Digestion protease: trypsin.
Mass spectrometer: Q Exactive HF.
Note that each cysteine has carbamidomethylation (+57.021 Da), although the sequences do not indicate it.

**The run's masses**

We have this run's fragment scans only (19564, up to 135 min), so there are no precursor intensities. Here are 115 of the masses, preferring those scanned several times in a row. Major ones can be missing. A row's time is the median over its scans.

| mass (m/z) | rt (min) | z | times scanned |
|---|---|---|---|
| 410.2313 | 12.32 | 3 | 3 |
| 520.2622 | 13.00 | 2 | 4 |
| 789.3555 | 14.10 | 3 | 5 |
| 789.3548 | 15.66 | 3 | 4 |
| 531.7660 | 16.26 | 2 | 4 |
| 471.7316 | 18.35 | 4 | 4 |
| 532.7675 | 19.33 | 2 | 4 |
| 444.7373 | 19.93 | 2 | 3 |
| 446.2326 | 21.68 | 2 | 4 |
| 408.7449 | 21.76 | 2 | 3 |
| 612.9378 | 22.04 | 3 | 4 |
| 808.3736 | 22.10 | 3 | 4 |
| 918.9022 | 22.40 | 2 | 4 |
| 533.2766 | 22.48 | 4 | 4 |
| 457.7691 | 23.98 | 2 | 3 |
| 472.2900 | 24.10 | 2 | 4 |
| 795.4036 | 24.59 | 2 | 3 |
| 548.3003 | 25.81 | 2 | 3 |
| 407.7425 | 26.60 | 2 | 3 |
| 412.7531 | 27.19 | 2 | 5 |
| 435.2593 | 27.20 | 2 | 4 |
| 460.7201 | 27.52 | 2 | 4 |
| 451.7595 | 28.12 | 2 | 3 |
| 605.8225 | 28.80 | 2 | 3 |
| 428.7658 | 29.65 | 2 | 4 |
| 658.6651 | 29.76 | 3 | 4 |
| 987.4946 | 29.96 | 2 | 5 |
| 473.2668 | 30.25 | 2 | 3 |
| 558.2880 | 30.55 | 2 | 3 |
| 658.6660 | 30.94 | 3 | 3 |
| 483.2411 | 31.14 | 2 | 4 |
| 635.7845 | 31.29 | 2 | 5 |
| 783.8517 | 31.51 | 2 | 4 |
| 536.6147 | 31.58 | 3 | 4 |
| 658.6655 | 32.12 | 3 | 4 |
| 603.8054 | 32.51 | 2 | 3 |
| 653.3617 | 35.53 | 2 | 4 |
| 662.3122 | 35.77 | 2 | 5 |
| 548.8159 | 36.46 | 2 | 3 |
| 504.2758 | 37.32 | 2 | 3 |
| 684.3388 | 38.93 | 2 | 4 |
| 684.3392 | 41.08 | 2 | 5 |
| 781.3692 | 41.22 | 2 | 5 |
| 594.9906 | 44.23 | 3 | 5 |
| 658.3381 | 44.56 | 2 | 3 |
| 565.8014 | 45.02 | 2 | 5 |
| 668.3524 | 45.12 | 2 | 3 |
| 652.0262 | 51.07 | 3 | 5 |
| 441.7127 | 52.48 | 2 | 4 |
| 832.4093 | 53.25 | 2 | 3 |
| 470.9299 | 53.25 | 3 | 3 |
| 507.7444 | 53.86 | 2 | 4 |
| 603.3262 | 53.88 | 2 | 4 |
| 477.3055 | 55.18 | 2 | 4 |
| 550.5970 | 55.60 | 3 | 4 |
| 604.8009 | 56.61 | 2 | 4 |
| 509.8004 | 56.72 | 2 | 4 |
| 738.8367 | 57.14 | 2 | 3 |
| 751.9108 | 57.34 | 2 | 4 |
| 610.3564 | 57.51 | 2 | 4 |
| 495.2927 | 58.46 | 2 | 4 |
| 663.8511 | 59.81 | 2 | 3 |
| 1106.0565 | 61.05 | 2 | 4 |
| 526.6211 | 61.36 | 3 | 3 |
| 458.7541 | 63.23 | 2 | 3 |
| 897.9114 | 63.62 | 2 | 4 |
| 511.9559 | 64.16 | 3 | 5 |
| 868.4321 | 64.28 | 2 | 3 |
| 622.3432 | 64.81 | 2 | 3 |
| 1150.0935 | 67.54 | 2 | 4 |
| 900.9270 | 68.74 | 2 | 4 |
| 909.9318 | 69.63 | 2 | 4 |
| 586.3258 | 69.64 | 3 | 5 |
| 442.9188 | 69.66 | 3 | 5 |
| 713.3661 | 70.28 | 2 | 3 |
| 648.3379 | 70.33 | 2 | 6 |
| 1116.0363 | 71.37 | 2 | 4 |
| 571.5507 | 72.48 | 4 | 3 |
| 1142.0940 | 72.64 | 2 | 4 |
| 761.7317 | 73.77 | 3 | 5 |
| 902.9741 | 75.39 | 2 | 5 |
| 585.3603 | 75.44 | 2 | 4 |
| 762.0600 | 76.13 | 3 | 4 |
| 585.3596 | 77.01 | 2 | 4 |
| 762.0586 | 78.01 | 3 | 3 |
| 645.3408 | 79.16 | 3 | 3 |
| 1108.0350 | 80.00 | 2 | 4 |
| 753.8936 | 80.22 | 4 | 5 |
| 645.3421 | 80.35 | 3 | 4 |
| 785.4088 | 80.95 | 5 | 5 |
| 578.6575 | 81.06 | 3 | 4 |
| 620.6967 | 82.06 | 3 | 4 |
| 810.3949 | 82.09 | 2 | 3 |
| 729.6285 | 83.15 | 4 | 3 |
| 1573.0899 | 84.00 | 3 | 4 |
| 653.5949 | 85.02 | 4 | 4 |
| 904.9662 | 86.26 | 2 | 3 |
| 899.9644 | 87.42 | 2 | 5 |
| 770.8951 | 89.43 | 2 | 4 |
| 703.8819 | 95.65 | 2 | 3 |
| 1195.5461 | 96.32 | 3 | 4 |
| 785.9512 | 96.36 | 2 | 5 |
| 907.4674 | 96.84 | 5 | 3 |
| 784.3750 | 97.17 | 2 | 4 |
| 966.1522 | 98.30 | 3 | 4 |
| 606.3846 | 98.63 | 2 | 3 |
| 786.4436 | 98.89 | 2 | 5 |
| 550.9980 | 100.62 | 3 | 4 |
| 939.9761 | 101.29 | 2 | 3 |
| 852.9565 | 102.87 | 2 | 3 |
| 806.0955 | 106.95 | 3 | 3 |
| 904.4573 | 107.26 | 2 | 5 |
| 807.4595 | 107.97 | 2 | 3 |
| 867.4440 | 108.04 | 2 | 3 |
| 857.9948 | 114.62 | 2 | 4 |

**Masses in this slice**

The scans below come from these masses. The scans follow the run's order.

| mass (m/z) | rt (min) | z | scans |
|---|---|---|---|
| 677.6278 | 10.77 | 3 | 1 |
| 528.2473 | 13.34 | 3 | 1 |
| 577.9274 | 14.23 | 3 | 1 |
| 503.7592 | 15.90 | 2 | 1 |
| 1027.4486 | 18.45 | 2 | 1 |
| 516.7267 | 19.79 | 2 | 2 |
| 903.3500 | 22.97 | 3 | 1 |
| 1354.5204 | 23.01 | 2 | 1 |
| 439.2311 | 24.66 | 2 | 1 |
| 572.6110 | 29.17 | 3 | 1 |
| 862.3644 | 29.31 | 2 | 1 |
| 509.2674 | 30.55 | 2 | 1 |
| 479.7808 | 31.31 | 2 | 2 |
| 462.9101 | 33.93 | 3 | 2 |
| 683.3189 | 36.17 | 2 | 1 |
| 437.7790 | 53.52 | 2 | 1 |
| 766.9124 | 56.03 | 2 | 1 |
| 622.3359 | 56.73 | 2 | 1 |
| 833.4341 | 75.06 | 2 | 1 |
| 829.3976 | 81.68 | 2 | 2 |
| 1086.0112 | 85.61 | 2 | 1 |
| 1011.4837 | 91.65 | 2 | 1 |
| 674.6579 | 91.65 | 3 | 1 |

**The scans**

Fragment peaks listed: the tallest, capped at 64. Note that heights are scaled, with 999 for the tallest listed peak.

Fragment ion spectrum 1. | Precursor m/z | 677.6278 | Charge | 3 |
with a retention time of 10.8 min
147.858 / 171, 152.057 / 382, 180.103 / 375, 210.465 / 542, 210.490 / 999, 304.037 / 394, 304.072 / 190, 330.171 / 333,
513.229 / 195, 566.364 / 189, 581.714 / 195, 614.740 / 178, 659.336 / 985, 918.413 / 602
Matched peaks: 659.34 (y(6)) | 330.17 (y(6) 2+) | 918.41 (y(9)) | 614.74 (b(10) 2+) | 513.23 (PGTEQ internal)
Suggested sequence: IM[+15.9949]DEHNQTQDGSPGTEQK (about even)

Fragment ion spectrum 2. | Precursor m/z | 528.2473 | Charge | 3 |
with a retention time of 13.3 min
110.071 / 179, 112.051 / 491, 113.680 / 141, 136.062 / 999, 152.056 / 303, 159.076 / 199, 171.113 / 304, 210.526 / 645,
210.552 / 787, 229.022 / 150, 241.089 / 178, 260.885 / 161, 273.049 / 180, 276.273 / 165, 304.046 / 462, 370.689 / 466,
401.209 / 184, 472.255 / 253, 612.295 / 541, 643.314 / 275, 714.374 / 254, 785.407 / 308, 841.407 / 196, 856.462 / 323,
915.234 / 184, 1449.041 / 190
Matched peaks: 401.21 (y(3)) | 472.26 (y(4)) | 714.37 (y(6)) | 785.41 (y(7)) | 612.30 (y(11) 2+) | 159.08 (b(2)) | 110.07 (imm. H)
Suggested sequence: TGSNPM[+15.9949]GHALEAPER (highly likely)

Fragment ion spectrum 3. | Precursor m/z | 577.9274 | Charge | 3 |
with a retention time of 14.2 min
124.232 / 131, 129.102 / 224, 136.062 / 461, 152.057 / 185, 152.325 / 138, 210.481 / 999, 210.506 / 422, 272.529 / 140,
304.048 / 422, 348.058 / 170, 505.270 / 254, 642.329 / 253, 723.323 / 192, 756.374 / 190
Matched peaks: 505.27 (y(4)) | 642.33 (y(5)) | 756.37 (y(6)) | 723.32 (y(12) 2+)
Suggested sequence: ASQDTMDNINHTTQR (highly likely)

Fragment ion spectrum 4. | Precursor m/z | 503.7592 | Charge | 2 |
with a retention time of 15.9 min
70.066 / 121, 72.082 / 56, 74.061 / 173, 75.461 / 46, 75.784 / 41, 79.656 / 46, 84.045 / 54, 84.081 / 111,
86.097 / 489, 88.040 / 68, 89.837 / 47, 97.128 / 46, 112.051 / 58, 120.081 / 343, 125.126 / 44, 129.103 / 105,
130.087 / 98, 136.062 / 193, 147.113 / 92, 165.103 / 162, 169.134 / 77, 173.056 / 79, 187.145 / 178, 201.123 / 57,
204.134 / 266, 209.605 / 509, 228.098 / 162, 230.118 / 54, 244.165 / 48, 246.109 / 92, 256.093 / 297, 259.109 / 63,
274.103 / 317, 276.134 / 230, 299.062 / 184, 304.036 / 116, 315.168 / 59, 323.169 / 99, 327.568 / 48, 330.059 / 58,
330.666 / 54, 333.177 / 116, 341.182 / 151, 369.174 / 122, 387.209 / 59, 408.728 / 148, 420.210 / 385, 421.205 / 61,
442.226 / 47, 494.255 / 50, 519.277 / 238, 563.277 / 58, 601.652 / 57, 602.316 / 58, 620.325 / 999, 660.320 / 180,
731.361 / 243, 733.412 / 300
Matched peaks: 147.11 (y(1)) | 204.13 (y(2)) | 333.18 (y(3)) | 420.21 (y(4)) | 519.28 (y(5)) | 620.33 (y(6)) | 733.41 (y(7)) | 173.06 (b(2)) | 274.10 (b(3)) | 129.10 (y(1)-H2O) | 130.09 (y(1)-NH3) | 315.17 (y(3)-H2O) | 602.32 (y(6)-H2O) | 408.73 (y(8)-H2O 2+) | 256.09 (b(3)-H2O) | 369.17 (b(4)-H2O) | 88.04 (a(1)) | 246.11 (a(3)) | 201.12 (TV internal) | 72.08 (imm. V) | 74.06 (imm. T) | 84.05 (imm. E-H2O) | 84.08 (imm. K-NH3) | 86.10 (imm. L/I)
Suggested sequence: DGTITVSEGK (highly likely)

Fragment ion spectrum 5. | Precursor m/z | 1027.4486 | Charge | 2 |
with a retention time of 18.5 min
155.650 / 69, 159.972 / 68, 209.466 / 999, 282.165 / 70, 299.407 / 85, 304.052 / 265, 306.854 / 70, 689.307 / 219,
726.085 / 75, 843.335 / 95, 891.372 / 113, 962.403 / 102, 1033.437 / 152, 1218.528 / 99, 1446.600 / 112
Matched peaks: 689.31 (y(7)) | 891.37 (y(9)) | 962.40 (y(10)) | 1033.44 (y(11)) | 1218.53 (y(13)) | 1446.60 (y(16))
Suggested sequence: YLTTEGGNGQAASDGPSDGEK (highly likely)

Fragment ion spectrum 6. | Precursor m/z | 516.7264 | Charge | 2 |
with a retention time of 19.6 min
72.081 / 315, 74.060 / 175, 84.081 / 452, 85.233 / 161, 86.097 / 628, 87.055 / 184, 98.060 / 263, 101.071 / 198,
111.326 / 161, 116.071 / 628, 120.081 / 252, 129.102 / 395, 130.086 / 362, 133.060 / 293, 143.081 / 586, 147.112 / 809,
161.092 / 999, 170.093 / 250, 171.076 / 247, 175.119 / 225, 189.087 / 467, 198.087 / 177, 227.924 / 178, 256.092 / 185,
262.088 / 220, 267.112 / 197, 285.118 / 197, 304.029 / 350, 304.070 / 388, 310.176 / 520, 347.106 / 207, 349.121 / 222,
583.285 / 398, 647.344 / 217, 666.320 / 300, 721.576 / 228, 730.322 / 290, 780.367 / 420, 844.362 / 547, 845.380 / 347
Matched peaks: 147.11 (y(1)) | 310.18 (y(2)) | 583.29 (y(4)) | 730.32 (y(5)) | 844.36 (y(6)) | 189.09 (b(2)) | 129.10 (y(1)-H2O) | 130.09 (y(1)-NH3) | 666.32 (y(5)-CH4SO) | 780.37 (y(6)-CH4SO) | 171.08 (b(2)-H2O) | 285.12 (b(3)-H2O) | 161.09 (a(2)) | 74.06 (imm. T) | 84.08 (imm. K-NH3) | 87.06 (imm. N)
Suggested sequence: STNM[+15.9949]SWYK (almost certain)

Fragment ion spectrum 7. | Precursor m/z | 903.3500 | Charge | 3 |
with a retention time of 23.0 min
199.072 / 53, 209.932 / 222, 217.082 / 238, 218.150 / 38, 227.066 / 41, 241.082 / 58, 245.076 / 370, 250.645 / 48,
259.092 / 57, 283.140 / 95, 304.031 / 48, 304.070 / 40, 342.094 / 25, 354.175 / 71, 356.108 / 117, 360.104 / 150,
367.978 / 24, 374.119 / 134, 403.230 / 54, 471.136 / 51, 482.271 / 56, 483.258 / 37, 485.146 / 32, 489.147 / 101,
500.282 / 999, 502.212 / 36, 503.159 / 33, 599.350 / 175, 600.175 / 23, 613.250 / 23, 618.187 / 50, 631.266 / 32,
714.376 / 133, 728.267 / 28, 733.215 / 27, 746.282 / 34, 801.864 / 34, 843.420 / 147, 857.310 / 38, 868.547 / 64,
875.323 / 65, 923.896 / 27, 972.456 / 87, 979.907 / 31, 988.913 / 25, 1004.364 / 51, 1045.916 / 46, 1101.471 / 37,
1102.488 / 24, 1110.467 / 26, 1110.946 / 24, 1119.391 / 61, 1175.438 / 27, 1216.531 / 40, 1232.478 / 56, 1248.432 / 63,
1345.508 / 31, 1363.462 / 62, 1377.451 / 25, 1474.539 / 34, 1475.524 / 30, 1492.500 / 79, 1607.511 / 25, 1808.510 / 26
Matched peaks: 218.15 (y(2)) | 403.23 (y(4)) | 500.28 (y(5)) | 250.65 (y(5) 2+) | 599.35 (y(6)) | 714.38 (y(7)) | 843.42 (y(8)) | 972.46 (y(9)) | 1216.53 (y(11)) | 801.86 (y(14) 2+) | 923.90 (y(16) 2+) | 1045.92 (y(18) 2+) | 1232.48 (y(21) 2+) | 245.08 (b(2)) | 360.10 (b(3)) | 489.15 (b(4)) | 618.19 (b(5)) | 733.22 (b(6)) | 1363.46 (b(11)) | 1492.50 (b(12)) | 483.26 (y(5)-NH3) | 979.91 (y(17)-NH3 2+) | 227.07 (b(2)-H2O) | 342.09 (b(3)-H2O) | 471.14 (b(4)-H2O) | 600.18 (b(5)-H2O) | 217.08 (a(2)) | 241.08 (EE-H2O internal) | 259.09 (EE internal) | 283.14 (PGQ internal) | 354.18 (PGQA internal) | 356.11 (EDE-H2O internal) | 374.12 (EDE internal) | 502.21 (EEDK internal) | 503.16 (EDEE internal)
Suggested sequence: DEDEEDEEDKEEDEEEDVPGQAK (almost certain)

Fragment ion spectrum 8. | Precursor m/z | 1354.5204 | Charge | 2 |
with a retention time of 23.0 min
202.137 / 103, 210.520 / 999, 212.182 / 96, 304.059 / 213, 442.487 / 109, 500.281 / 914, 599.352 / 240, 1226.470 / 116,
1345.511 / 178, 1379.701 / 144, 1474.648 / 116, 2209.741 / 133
Matched peaks: 500.28 (y(5)) | 599.35 (y(6)) | 1345.51 (p-H2O 2+)
Suggested sequence: DEDEEDEEDKEEDEEEDVPGQAK (about even)

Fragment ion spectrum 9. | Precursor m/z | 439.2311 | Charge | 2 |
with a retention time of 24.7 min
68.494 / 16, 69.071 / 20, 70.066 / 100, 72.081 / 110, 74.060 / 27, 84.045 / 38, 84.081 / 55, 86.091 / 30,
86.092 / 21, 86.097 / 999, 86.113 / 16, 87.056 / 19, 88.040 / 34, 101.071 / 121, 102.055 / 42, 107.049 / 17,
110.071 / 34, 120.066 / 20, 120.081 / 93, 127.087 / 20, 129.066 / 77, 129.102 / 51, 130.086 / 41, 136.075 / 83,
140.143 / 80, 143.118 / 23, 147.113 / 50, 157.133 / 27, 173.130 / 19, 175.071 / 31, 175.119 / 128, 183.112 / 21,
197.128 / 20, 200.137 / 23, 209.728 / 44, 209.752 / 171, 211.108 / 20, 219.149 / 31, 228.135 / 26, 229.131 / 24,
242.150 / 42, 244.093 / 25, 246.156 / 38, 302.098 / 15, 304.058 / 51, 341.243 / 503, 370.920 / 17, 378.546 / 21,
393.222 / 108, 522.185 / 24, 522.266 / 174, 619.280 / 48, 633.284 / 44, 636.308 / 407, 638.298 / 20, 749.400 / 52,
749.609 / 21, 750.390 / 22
Matched peaks: 175.12 (y(1)) | 246.16 (y(2)) | 393.22 (y(3)) | 522.27 (y(4)) | 636.31 (y(5)) | 749.40 (y(6)) | 129.07 (b(2)) | 242.15 (b(3)) | 229.13 (y(2)-NH3) | 619.28 (y(5)-NH3) | 101.07 (a(2)) | 200.14 (IN-CO internal) | 228.14 (IN internal) | 244.09 (NE internal) | 84.05 (imm. E-H2O) | 86.10 (imm. L/I) | 87.06 (imm. N) | 102.06 (imm. E) | 120.08 (imm. F)
Suggested sequence: GAINEFAR (almost certain)

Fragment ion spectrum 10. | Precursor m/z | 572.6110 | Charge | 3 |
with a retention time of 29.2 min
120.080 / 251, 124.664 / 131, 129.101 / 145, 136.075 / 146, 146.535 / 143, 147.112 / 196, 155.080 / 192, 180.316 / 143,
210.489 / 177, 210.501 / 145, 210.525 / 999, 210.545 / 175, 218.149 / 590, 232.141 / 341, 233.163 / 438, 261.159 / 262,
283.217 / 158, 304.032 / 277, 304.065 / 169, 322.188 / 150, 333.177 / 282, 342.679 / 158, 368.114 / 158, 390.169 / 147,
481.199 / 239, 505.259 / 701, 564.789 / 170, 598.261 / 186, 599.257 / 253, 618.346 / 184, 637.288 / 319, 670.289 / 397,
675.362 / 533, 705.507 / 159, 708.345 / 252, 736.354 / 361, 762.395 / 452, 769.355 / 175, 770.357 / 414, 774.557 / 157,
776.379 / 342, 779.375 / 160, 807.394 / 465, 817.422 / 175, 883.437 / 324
Matched peaks: 147.11 (y(1)) | 218.15 (y(2)) | 333.18 (y(3)) | 505.26 (y(5)) | 618.35 (y(6)) | 675.36 (y(7)) | 762.40 (y(8)) | 481.20 (b(4)) | 637.29 (b(6)) | 736.35 (b(7)) | 807.39 (b(8)) | 129.10 (y(1)-H2O)
Suggested sequence: IDDHVGVAM[+15.9949]SGITADAK (highly likely)

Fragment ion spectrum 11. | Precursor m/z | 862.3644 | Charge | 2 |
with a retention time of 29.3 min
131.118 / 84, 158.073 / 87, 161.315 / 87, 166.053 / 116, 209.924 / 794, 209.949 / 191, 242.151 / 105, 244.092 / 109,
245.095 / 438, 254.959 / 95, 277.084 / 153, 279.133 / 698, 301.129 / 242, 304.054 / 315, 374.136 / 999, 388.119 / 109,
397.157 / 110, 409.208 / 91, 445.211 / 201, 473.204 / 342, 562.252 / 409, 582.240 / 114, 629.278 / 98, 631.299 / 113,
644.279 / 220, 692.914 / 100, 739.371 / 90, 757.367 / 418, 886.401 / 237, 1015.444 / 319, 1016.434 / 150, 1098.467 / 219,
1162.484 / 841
Matched peaks: nothing assigned
Suggested sequence: unassigned

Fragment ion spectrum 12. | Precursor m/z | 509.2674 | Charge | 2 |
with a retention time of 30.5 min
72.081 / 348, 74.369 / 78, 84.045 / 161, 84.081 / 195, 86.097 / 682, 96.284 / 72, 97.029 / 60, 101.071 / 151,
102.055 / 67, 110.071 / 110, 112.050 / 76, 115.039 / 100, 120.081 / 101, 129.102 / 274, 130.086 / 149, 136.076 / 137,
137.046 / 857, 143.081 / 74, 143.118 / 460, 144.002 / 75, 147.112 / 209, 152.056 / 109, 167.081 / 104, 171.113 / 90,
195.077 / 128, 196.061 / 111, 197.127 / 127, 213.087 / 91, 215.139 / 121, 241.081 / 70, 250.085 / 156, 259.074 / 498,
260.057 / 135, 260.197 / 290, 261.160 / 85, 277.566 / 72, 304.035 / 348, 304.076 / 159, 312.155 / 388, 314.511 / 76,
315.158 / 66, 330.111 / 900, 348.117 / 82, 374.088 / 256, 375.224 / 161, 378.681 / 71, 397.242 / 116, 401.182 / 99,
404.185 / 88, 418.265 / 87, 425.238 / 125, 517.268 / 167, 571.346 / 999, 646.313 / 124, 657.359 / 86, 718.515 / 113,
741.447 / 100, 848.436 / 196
Matched peaks: 147.11 (y(1)) | 260.20 (y(2)) | 375.22 (y(3)) | 571.35 (y(5)) | 741.45 (y(7)) | 348.12 (b(3)) | 129.10 (y(1)-H2O) | 130.09 (y(1)-NH3) | 213.09 (b(2)-CH4SO) | 259.07 (b(2)-H2O) | 330.11 (b(3)-H2O) | 102.06 (a(1)) | 312.16 (PVD internal) | 425.24 (PVDL internal) | 72.08 (imm. V) | 84.05 (imm. E-H2O) | 84.08 (imm. K-NH3) | 86.10 (imm. L/I)
Suggested sequence: EM[+15.9949]AVPVDLK (almost certain)

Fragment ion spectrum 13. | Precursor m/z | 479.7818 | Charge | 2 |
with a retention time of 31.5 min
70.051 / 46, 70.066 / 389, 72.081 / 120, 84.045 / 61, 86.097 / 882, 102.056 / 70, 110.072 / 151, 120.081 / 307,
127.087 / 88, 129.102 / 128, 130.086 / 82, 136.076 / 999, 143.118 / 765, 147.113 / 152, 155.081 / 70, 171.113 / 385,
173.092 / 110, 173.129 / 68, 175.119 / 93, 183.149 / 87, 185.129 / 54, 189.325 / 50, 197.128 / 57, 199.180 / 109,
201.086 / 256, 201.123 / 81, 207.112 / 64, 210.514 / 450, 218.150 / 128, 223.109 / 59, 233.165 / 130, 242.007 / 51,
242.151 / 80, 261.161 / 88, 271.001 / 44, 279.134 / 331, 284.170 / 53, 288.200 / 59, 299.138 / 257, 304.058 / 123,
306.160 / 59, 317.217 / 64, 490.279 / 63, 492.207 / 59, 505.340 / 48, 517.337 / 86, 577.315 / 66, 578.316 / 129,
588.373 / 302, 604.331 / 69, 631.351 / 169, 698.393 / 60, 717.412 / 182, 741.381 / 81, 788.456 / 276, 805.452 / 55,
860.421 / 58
Matched peaks: 147.11 (y(1)) | 218.15 (y(2)) | 317.22 (y(3)) | 517.34 (y(5)) | 588.37 (y(6)) | 717.41 (y(7)) | 788.46 (y(8)) | 171.11 (b(2)) | 242.15 (b(3)) | 129.10 (y(1)-H2O) | 130.09 (y(1)-NH3) | 201.12 (y(2)-NH3) | 143.12 (a(2)) | 72.08 (imm. V) | 84.05 (imm. E-H2O) | 86.10 (imm. L/I) | 102.06 (imm. E)
Suggested sequence: GLAEASLVAK (almost certain)

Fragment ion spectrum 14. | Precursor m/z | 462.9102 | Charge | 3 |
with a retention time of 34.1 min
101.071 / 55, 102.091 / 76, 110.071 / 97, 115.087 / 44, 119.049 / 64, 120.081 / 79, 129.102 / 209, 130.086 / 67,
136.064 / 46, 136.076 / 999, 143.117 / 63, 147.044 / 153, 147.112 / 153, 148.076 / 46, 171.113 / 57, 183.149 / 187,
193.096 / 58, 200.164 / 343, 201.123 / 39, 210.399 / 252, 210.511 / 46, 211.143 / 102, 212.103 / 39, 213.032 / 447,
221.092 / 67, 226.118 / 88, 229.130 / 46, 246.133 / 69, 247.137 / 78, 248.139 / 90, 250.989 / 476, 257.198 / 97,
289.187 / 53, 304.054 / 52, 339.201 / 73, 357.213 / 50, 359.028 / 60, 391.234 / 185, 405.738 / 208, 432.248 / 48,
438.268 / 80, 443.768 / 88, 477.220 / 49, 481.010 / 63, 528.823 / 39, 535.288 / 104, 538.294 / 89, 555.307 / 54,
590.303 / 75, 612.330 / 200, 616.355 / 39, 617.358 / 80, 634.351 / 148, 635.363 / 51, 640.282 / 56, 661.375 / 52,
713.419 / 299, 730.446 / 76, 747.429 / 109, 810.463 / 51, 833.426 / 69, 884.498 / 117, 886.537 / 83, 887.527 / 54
Matched peaks: 147.11 (y(1)) | 391.23 (y(3)) | 535.29 (y(5)) | 634.35 (y(6)) | 747.43 (y(7)) | 884.50 (y(8)) | 555.31 (y(10) 2+) | 612.33 (y(12) 2+) | 221.09 (b(2)) | 640.28 (b(6)) | 129.10 (y(1)-H2O) | 130.09 (y(1)-NH3) | 193.10 (a(2)) | 212.10 (GGP internal) | 357.21 (IVGS internal) | 101.07 (imm. Q) | 110.07 (imm. H) | 120.08 (imm. F) | 136.08 (imm. Y)
Suggested sequence: YGGPQHIVGSPFK (almost certain)

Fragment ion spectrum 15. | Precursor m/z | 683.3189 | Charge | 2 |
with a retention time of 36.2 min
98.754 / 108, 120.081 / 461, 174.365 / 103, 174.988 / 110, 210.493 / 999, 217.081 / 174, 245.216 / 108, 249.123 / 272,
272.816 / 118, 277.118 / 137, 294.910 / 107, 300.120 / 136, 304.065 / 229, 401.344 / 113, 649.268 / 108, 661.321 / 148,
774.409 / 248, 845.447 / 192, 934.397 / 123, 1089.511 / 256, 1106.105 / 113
Matched peaks: 661.32 (y(6)) | 774.41 (y(7)) | 845.45 (y(8)) | 1089.51 (y(10)) | 277.12 (b(2)) | 249.12 (a(2)) | 120.08 (imm. F)
Suggested sequence: FEEDALNDSAVR (highly likely)

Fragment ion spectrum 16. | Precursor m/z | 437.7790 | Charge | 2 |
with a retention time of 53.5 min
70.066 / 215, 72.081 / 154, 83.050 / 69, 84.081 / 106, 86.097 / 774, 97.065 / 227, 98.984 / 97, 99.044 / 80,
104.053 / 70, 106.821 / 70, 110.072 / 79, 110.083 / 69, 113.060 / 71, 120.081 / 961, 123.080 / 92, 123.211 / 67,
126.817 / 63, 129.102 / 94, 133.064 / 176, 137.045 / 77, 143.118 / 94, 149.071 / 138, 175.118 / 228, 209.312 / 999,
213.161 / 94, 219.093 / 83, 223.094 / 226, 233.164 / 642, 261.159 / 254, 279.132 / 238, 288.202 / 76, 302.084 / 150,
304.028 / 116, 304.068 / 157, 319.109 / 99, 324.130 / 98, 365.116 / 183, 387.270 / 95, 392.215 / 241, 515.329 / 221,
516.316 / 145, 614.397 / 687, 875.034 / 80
Matched peaks: 175.12 (y(1)) | 288.20 (y(2)) | 387.27 (y(3)) | 515.33 (y(4)) | 614.40 (y(5)) | 261.16 (b(2)) | 233.16 (a(2)) | 72.08 (imm. V) | 86.10 (imm. L/I) | 120.08 (imm. F)
Suggested sequence: FLVQVIR (almost certain)

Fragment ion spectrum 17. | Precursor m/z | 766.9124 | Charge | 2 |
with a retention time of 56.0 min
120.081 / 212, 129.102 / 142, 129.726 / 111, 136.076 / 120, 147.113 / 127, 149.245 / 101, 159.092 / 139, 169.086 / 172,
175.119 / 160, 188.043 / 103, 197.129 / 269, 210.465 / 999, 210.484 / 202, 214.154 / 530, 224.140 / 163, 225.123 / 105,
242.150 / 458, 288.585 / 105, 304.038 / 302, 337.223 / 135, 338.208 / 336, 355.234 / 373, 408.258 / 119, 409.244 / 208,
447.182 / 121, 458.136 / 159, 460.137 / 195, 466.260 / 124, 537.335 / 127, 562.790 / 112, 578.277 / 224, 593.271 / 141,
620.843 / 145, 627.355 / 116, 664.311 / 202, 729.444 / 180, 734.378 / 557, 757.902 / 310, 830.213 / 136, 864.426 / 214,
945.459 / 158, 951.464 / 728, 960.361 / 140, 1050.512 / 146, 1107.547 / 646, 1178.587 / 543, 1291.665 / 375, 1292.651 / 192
Matched peaks: 147.11 (y(1)) | 593.27 (y(5)) | 664.31 (y(6)) | 864.43 (y(8)) | 951.46 (y(9)) | 1050.51 (y(10)) | 1107.55 (y(11)) | 1178.59 (y(12)) | 1291.67 (y(13)) | 242.15 (b(2)) | 355.23 (b(3)) | 129.10 (y(1)-H2O) | 224.14 (b(2)-H2O) | 225.12 (b(2)-NH3) | 337.22 (b(3)-H2O) | 338.21 (b(3)-NH3) | 408.26 (b(4)-H2O) | 409.24 (b(4)-NH3) | 466.26 (b(5)-NH3) | 214.15 (a(2)) | 757.90 (p-H2O 2+)
Suggested sequence: QLLAGVSSLATESEK (almost certain)

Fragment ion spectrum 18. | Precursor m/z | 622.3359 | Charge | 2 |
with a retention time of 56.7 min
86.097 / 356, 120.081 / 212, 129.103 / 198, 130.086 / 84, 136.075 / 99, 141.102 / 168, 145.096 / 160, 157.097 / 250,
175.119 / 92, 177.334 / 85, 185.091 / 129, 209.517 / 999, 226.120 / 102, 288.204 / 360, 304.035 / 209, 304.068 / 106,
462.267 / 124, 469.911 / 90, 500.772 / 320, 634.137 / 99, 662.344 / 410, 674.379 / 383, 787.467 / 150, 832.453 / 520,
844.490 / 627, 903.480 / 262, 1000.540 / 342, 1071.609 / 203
Matched peaks: 175.12 (y(1)) | 462.27 (y(4)) | 662.34 (y(6)) | 832.45 (y(8)) | 903.48 (y(9)) | 1000.54 (y(10)) | 500.77 (y(10) 2+) | 157.10 (b(2)) | 226.12 (b(3)-H2O) | 129.10 (a(2)) | 185.09 (SP internal) | 86.10 (imm. L/I)
Suggested sequence: GVSPAGLAESLSR (almost certain)
Likely also present: TAGGLGLAVTDIR/2 at m/z 622.35, with 288.20 (y(2)) | 674.38 (y(6)) | 787.47 (y(7)) | 844.49 (y(8)) | 1071.61 (y(11))

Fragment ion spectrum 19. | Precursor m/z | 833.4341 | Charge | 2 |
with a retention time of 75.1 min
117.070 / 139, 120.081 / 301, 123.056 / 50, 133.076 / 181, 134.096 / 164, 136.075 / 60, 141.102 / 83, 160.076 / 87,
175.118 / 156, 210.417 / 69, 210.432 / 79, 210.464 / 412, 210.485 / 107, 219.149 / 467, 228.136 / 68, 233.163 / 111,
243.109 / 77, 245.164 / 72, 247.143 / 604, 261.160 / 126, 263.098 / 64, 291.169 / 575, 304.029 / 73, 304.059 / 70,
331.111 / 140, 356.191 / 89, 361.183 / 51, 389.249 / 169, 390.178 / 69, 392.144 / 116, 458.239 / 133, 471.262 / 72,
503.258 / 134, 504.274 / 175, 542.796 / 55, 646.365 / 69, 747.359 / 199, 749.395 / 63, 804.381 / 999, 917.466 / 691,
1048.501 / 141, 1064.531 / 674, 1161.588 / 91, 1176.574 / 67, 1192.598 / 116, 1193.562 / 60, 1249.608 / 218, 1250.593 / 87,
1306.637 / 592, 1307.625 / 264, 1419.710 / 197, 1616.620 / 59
Matched peaks: 175.12 (y(1)) | 389.25 (y(3)) | 504.27 (y(4)) | 747.36 (y(7)) | 804.38 (y(8)) | 917.47 (y(9)) | 1064.53 (y(10)) | 1192.60 (y(11)) | 1249.61 (y(12)) | 1306.64 (y(13)) | 1419.71 (y(14)) | 247.14 (b(2)) | 749.40 (b(7)) | 219.15 (a(2)) | 233.16 (FI-CO internal) | 243.11 (GGQ internal) | 261.16 (FI internal) | 356.19 (IGGQ internal) | 390.18 (GGQF internal) | 120.08 (imm. F)
Suggested sequence: VFIGGQFLGGADDTIR (almost certain)
Likely also present: FDEILEASDGIMVAR/2 at m/z 833.41, with 392.14 (b(3)) | 646.37 (y(6)) | 1048.50 (y(10)) | 1161.59 (y(11))

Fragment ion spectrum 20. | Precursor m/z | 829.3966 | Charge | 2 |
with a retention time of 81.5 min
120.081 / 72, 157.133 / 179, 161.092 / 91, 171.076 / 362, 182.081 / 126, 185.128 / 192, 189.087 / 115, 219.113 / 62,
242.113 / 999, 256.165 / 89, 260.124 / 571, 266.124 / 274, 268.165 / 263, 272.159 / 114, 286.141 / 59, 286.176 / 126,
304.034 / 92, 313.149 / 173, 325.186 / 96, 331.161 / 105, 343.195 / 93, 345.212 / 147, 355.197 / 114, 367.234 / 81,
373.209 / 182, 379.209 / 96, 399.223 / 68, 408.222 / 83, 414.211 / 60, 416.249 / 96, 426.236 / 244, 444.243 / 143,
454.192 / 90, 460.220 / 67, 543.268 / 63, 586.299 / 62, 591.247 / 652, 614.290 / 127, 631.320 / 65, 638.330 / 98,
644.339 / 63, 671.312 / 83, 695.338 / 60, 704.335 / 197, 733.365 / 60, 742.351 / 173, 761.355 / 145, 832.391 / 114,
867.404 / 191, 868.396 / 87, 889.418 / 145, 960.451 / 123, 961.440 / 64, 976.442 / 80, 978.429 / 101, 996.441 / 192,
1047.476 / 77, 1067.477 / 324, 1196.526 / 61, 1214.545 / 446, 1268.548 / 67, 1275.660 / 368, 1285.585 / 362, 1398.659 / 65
Matched peaks: 182.08 (y(1)) | 454.19 (y(4)) | 591.25 (y(5)) | 704.34 (y(6)) | 867.40 (y(7)) | 996.44 (y(8)) | 1067.48 (y(9)) | 1214.55 (y(10)) | 1285.59 (y(11)) | 1398.66 (y(12)) | 189.09 (b(2)) | 260.12 (b(3)) | 373.21 (b(4)) | 444.24 (b(5)) | 978.43 (y(8)-H2O) | 1196.53 (y(10)-H2O) | 1268.55 (y(11)-NH3) | 171.08 (b(2)-H2O) | 242.11 (b(3)-H2O) | 355.20 (b(4)-H2O) | 426.24 (b(5)-H2O) | 644.34 (b(7)-H2O) | 161.09 (a(2)) | 345.21 (a(4)) | 416.25 (a(5)) | 157.13 (AL-CO internal) | 185.13 (AL internal) | 219.11 (AF internal) | 256.17 (ALA internal) | 266.12 (HQ internal) | 272.16 (SAL internal) | 343.20 (SALA internal) | 379.21 (LHQ internal) | 414.21 (YLH internal) | 120.08 (imm. F)
Suggested sequence: TSALAFAEYLHQSGY (almost certain)

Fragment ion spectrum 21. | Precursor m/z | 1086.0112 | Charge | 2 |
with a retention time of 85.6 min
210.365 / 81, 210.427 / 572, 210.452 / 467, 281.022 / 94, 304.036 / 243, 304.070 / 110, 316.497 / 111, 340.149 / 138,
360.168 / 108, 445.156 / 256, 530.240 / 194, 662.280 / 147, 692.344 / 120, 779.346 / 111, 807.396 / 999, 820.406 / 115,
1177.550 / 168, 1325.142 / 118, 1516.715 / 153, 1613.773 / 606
Matched peaks: 692.34 (y(6)) | 820.41 (y(8)) | 1177.55 (y(11)) | 1516.72 (y(14)) | 1613.77 (y(15)) | 807.40 (y(15) 2+) | 445.16 (b(4))
Suggested sequence: AEEDLPPLEEVEGAVEETSK (highly likely)

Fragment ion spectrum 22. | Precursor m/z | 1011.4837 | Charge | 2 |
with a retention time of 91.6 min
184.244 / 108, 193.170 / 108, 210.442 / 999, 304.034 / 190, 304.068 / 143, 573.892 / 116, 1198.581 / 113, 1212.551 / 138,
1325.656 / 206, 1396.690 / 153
Matched peaks: 1212.55 (y(10)) | 1325.66 (y(11)) | 1396.69 (y(12))
Suggested sequence: SFIDYAIDYSYNNAPLR (about even)

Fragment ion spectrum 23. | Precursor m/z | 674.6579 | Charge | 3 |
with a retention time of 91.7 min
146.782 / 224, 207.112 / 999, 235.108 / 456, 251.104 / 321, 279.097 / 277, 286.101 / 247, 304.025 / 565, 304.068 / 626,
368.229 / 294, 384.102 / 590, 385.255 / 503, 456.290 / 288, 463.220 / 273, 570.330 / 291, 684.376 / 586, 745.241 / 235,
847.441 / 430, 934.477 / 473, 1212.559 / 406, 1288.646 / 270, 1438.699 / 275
Matched peaks: 385.26 (y(3)) | 456.29 (y(4)) | 570.33 (y(5)) | 684.38 (y(6)) | 847.44 (y(7)) | 934.48 (y(8)) | 1212.56 (y(10)) | 235.11 (b(2)) | 463.22 (b(4)) | 368.23 (y(3)-NH3) | 207.11 (a(2)) | 251.10 (YS internal) | 279.10 (DY internal)
Suggested sequence: SFIDYAIDYSYNNAPLR (almost certain)

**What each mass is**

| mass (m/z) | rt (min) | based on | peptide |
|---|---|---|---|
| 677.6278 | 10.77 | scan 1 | IM[+15.9949]DEHNQTQDGSPGTEQK (uncertain) |
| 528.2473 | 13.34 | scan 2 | TGSNPM[+15.9949]GHALEAPER |
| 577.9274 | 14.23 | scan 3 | ASQDTMDNINHTTQR |
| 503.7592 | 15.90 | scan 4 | DGTITVSEGK |
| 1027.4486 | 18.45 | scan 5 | YLTTEGGNGQAASDGPSDGEK |
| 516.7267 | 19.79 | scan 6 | STNM[+15.9949]SWYK |
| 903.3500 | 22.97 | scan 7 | DEDEEDEEDKEEDEEEDVPGQAK |
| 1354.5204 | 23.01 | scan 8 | DEDEEDEEDKEEDEEEDVPGQAK (uncertain) |
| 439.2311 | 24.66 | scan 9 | GAINEFAR |
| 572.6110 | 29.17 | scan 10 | IDDHVGVAM[+15.9949]SGITADAK |
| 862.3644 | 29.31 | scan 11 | unknown |
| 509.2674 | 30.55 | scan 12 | EM[+15.9949]AVPVDLK |
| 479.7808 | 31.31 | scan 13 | GLAEASLVAK |
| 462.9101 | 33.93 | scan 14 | YGGPQHIVGSPFK |
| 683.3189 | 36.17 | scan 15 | FEEDALNDSAVR |
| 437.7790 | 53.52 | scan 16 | FLVQVIR |
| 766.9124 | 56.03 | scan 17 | QLLAGVSSLATESEK |
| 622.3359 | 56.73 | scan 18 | GVSPAGLAESLSR |
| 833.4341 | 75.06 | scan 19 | VFIGGQFLGGADDTIR |
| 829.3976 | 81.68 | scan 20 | TSALAFAEYLHQSGY |
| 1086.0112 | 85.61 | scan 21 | AEEDLPPLEEVEGAVEETSK |
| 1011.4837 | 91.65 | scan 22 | SFIDYAIDYSYNNAPLR (uncertain) |
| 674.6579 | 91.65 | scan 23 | SFIDYAIDYSYNNAPLR |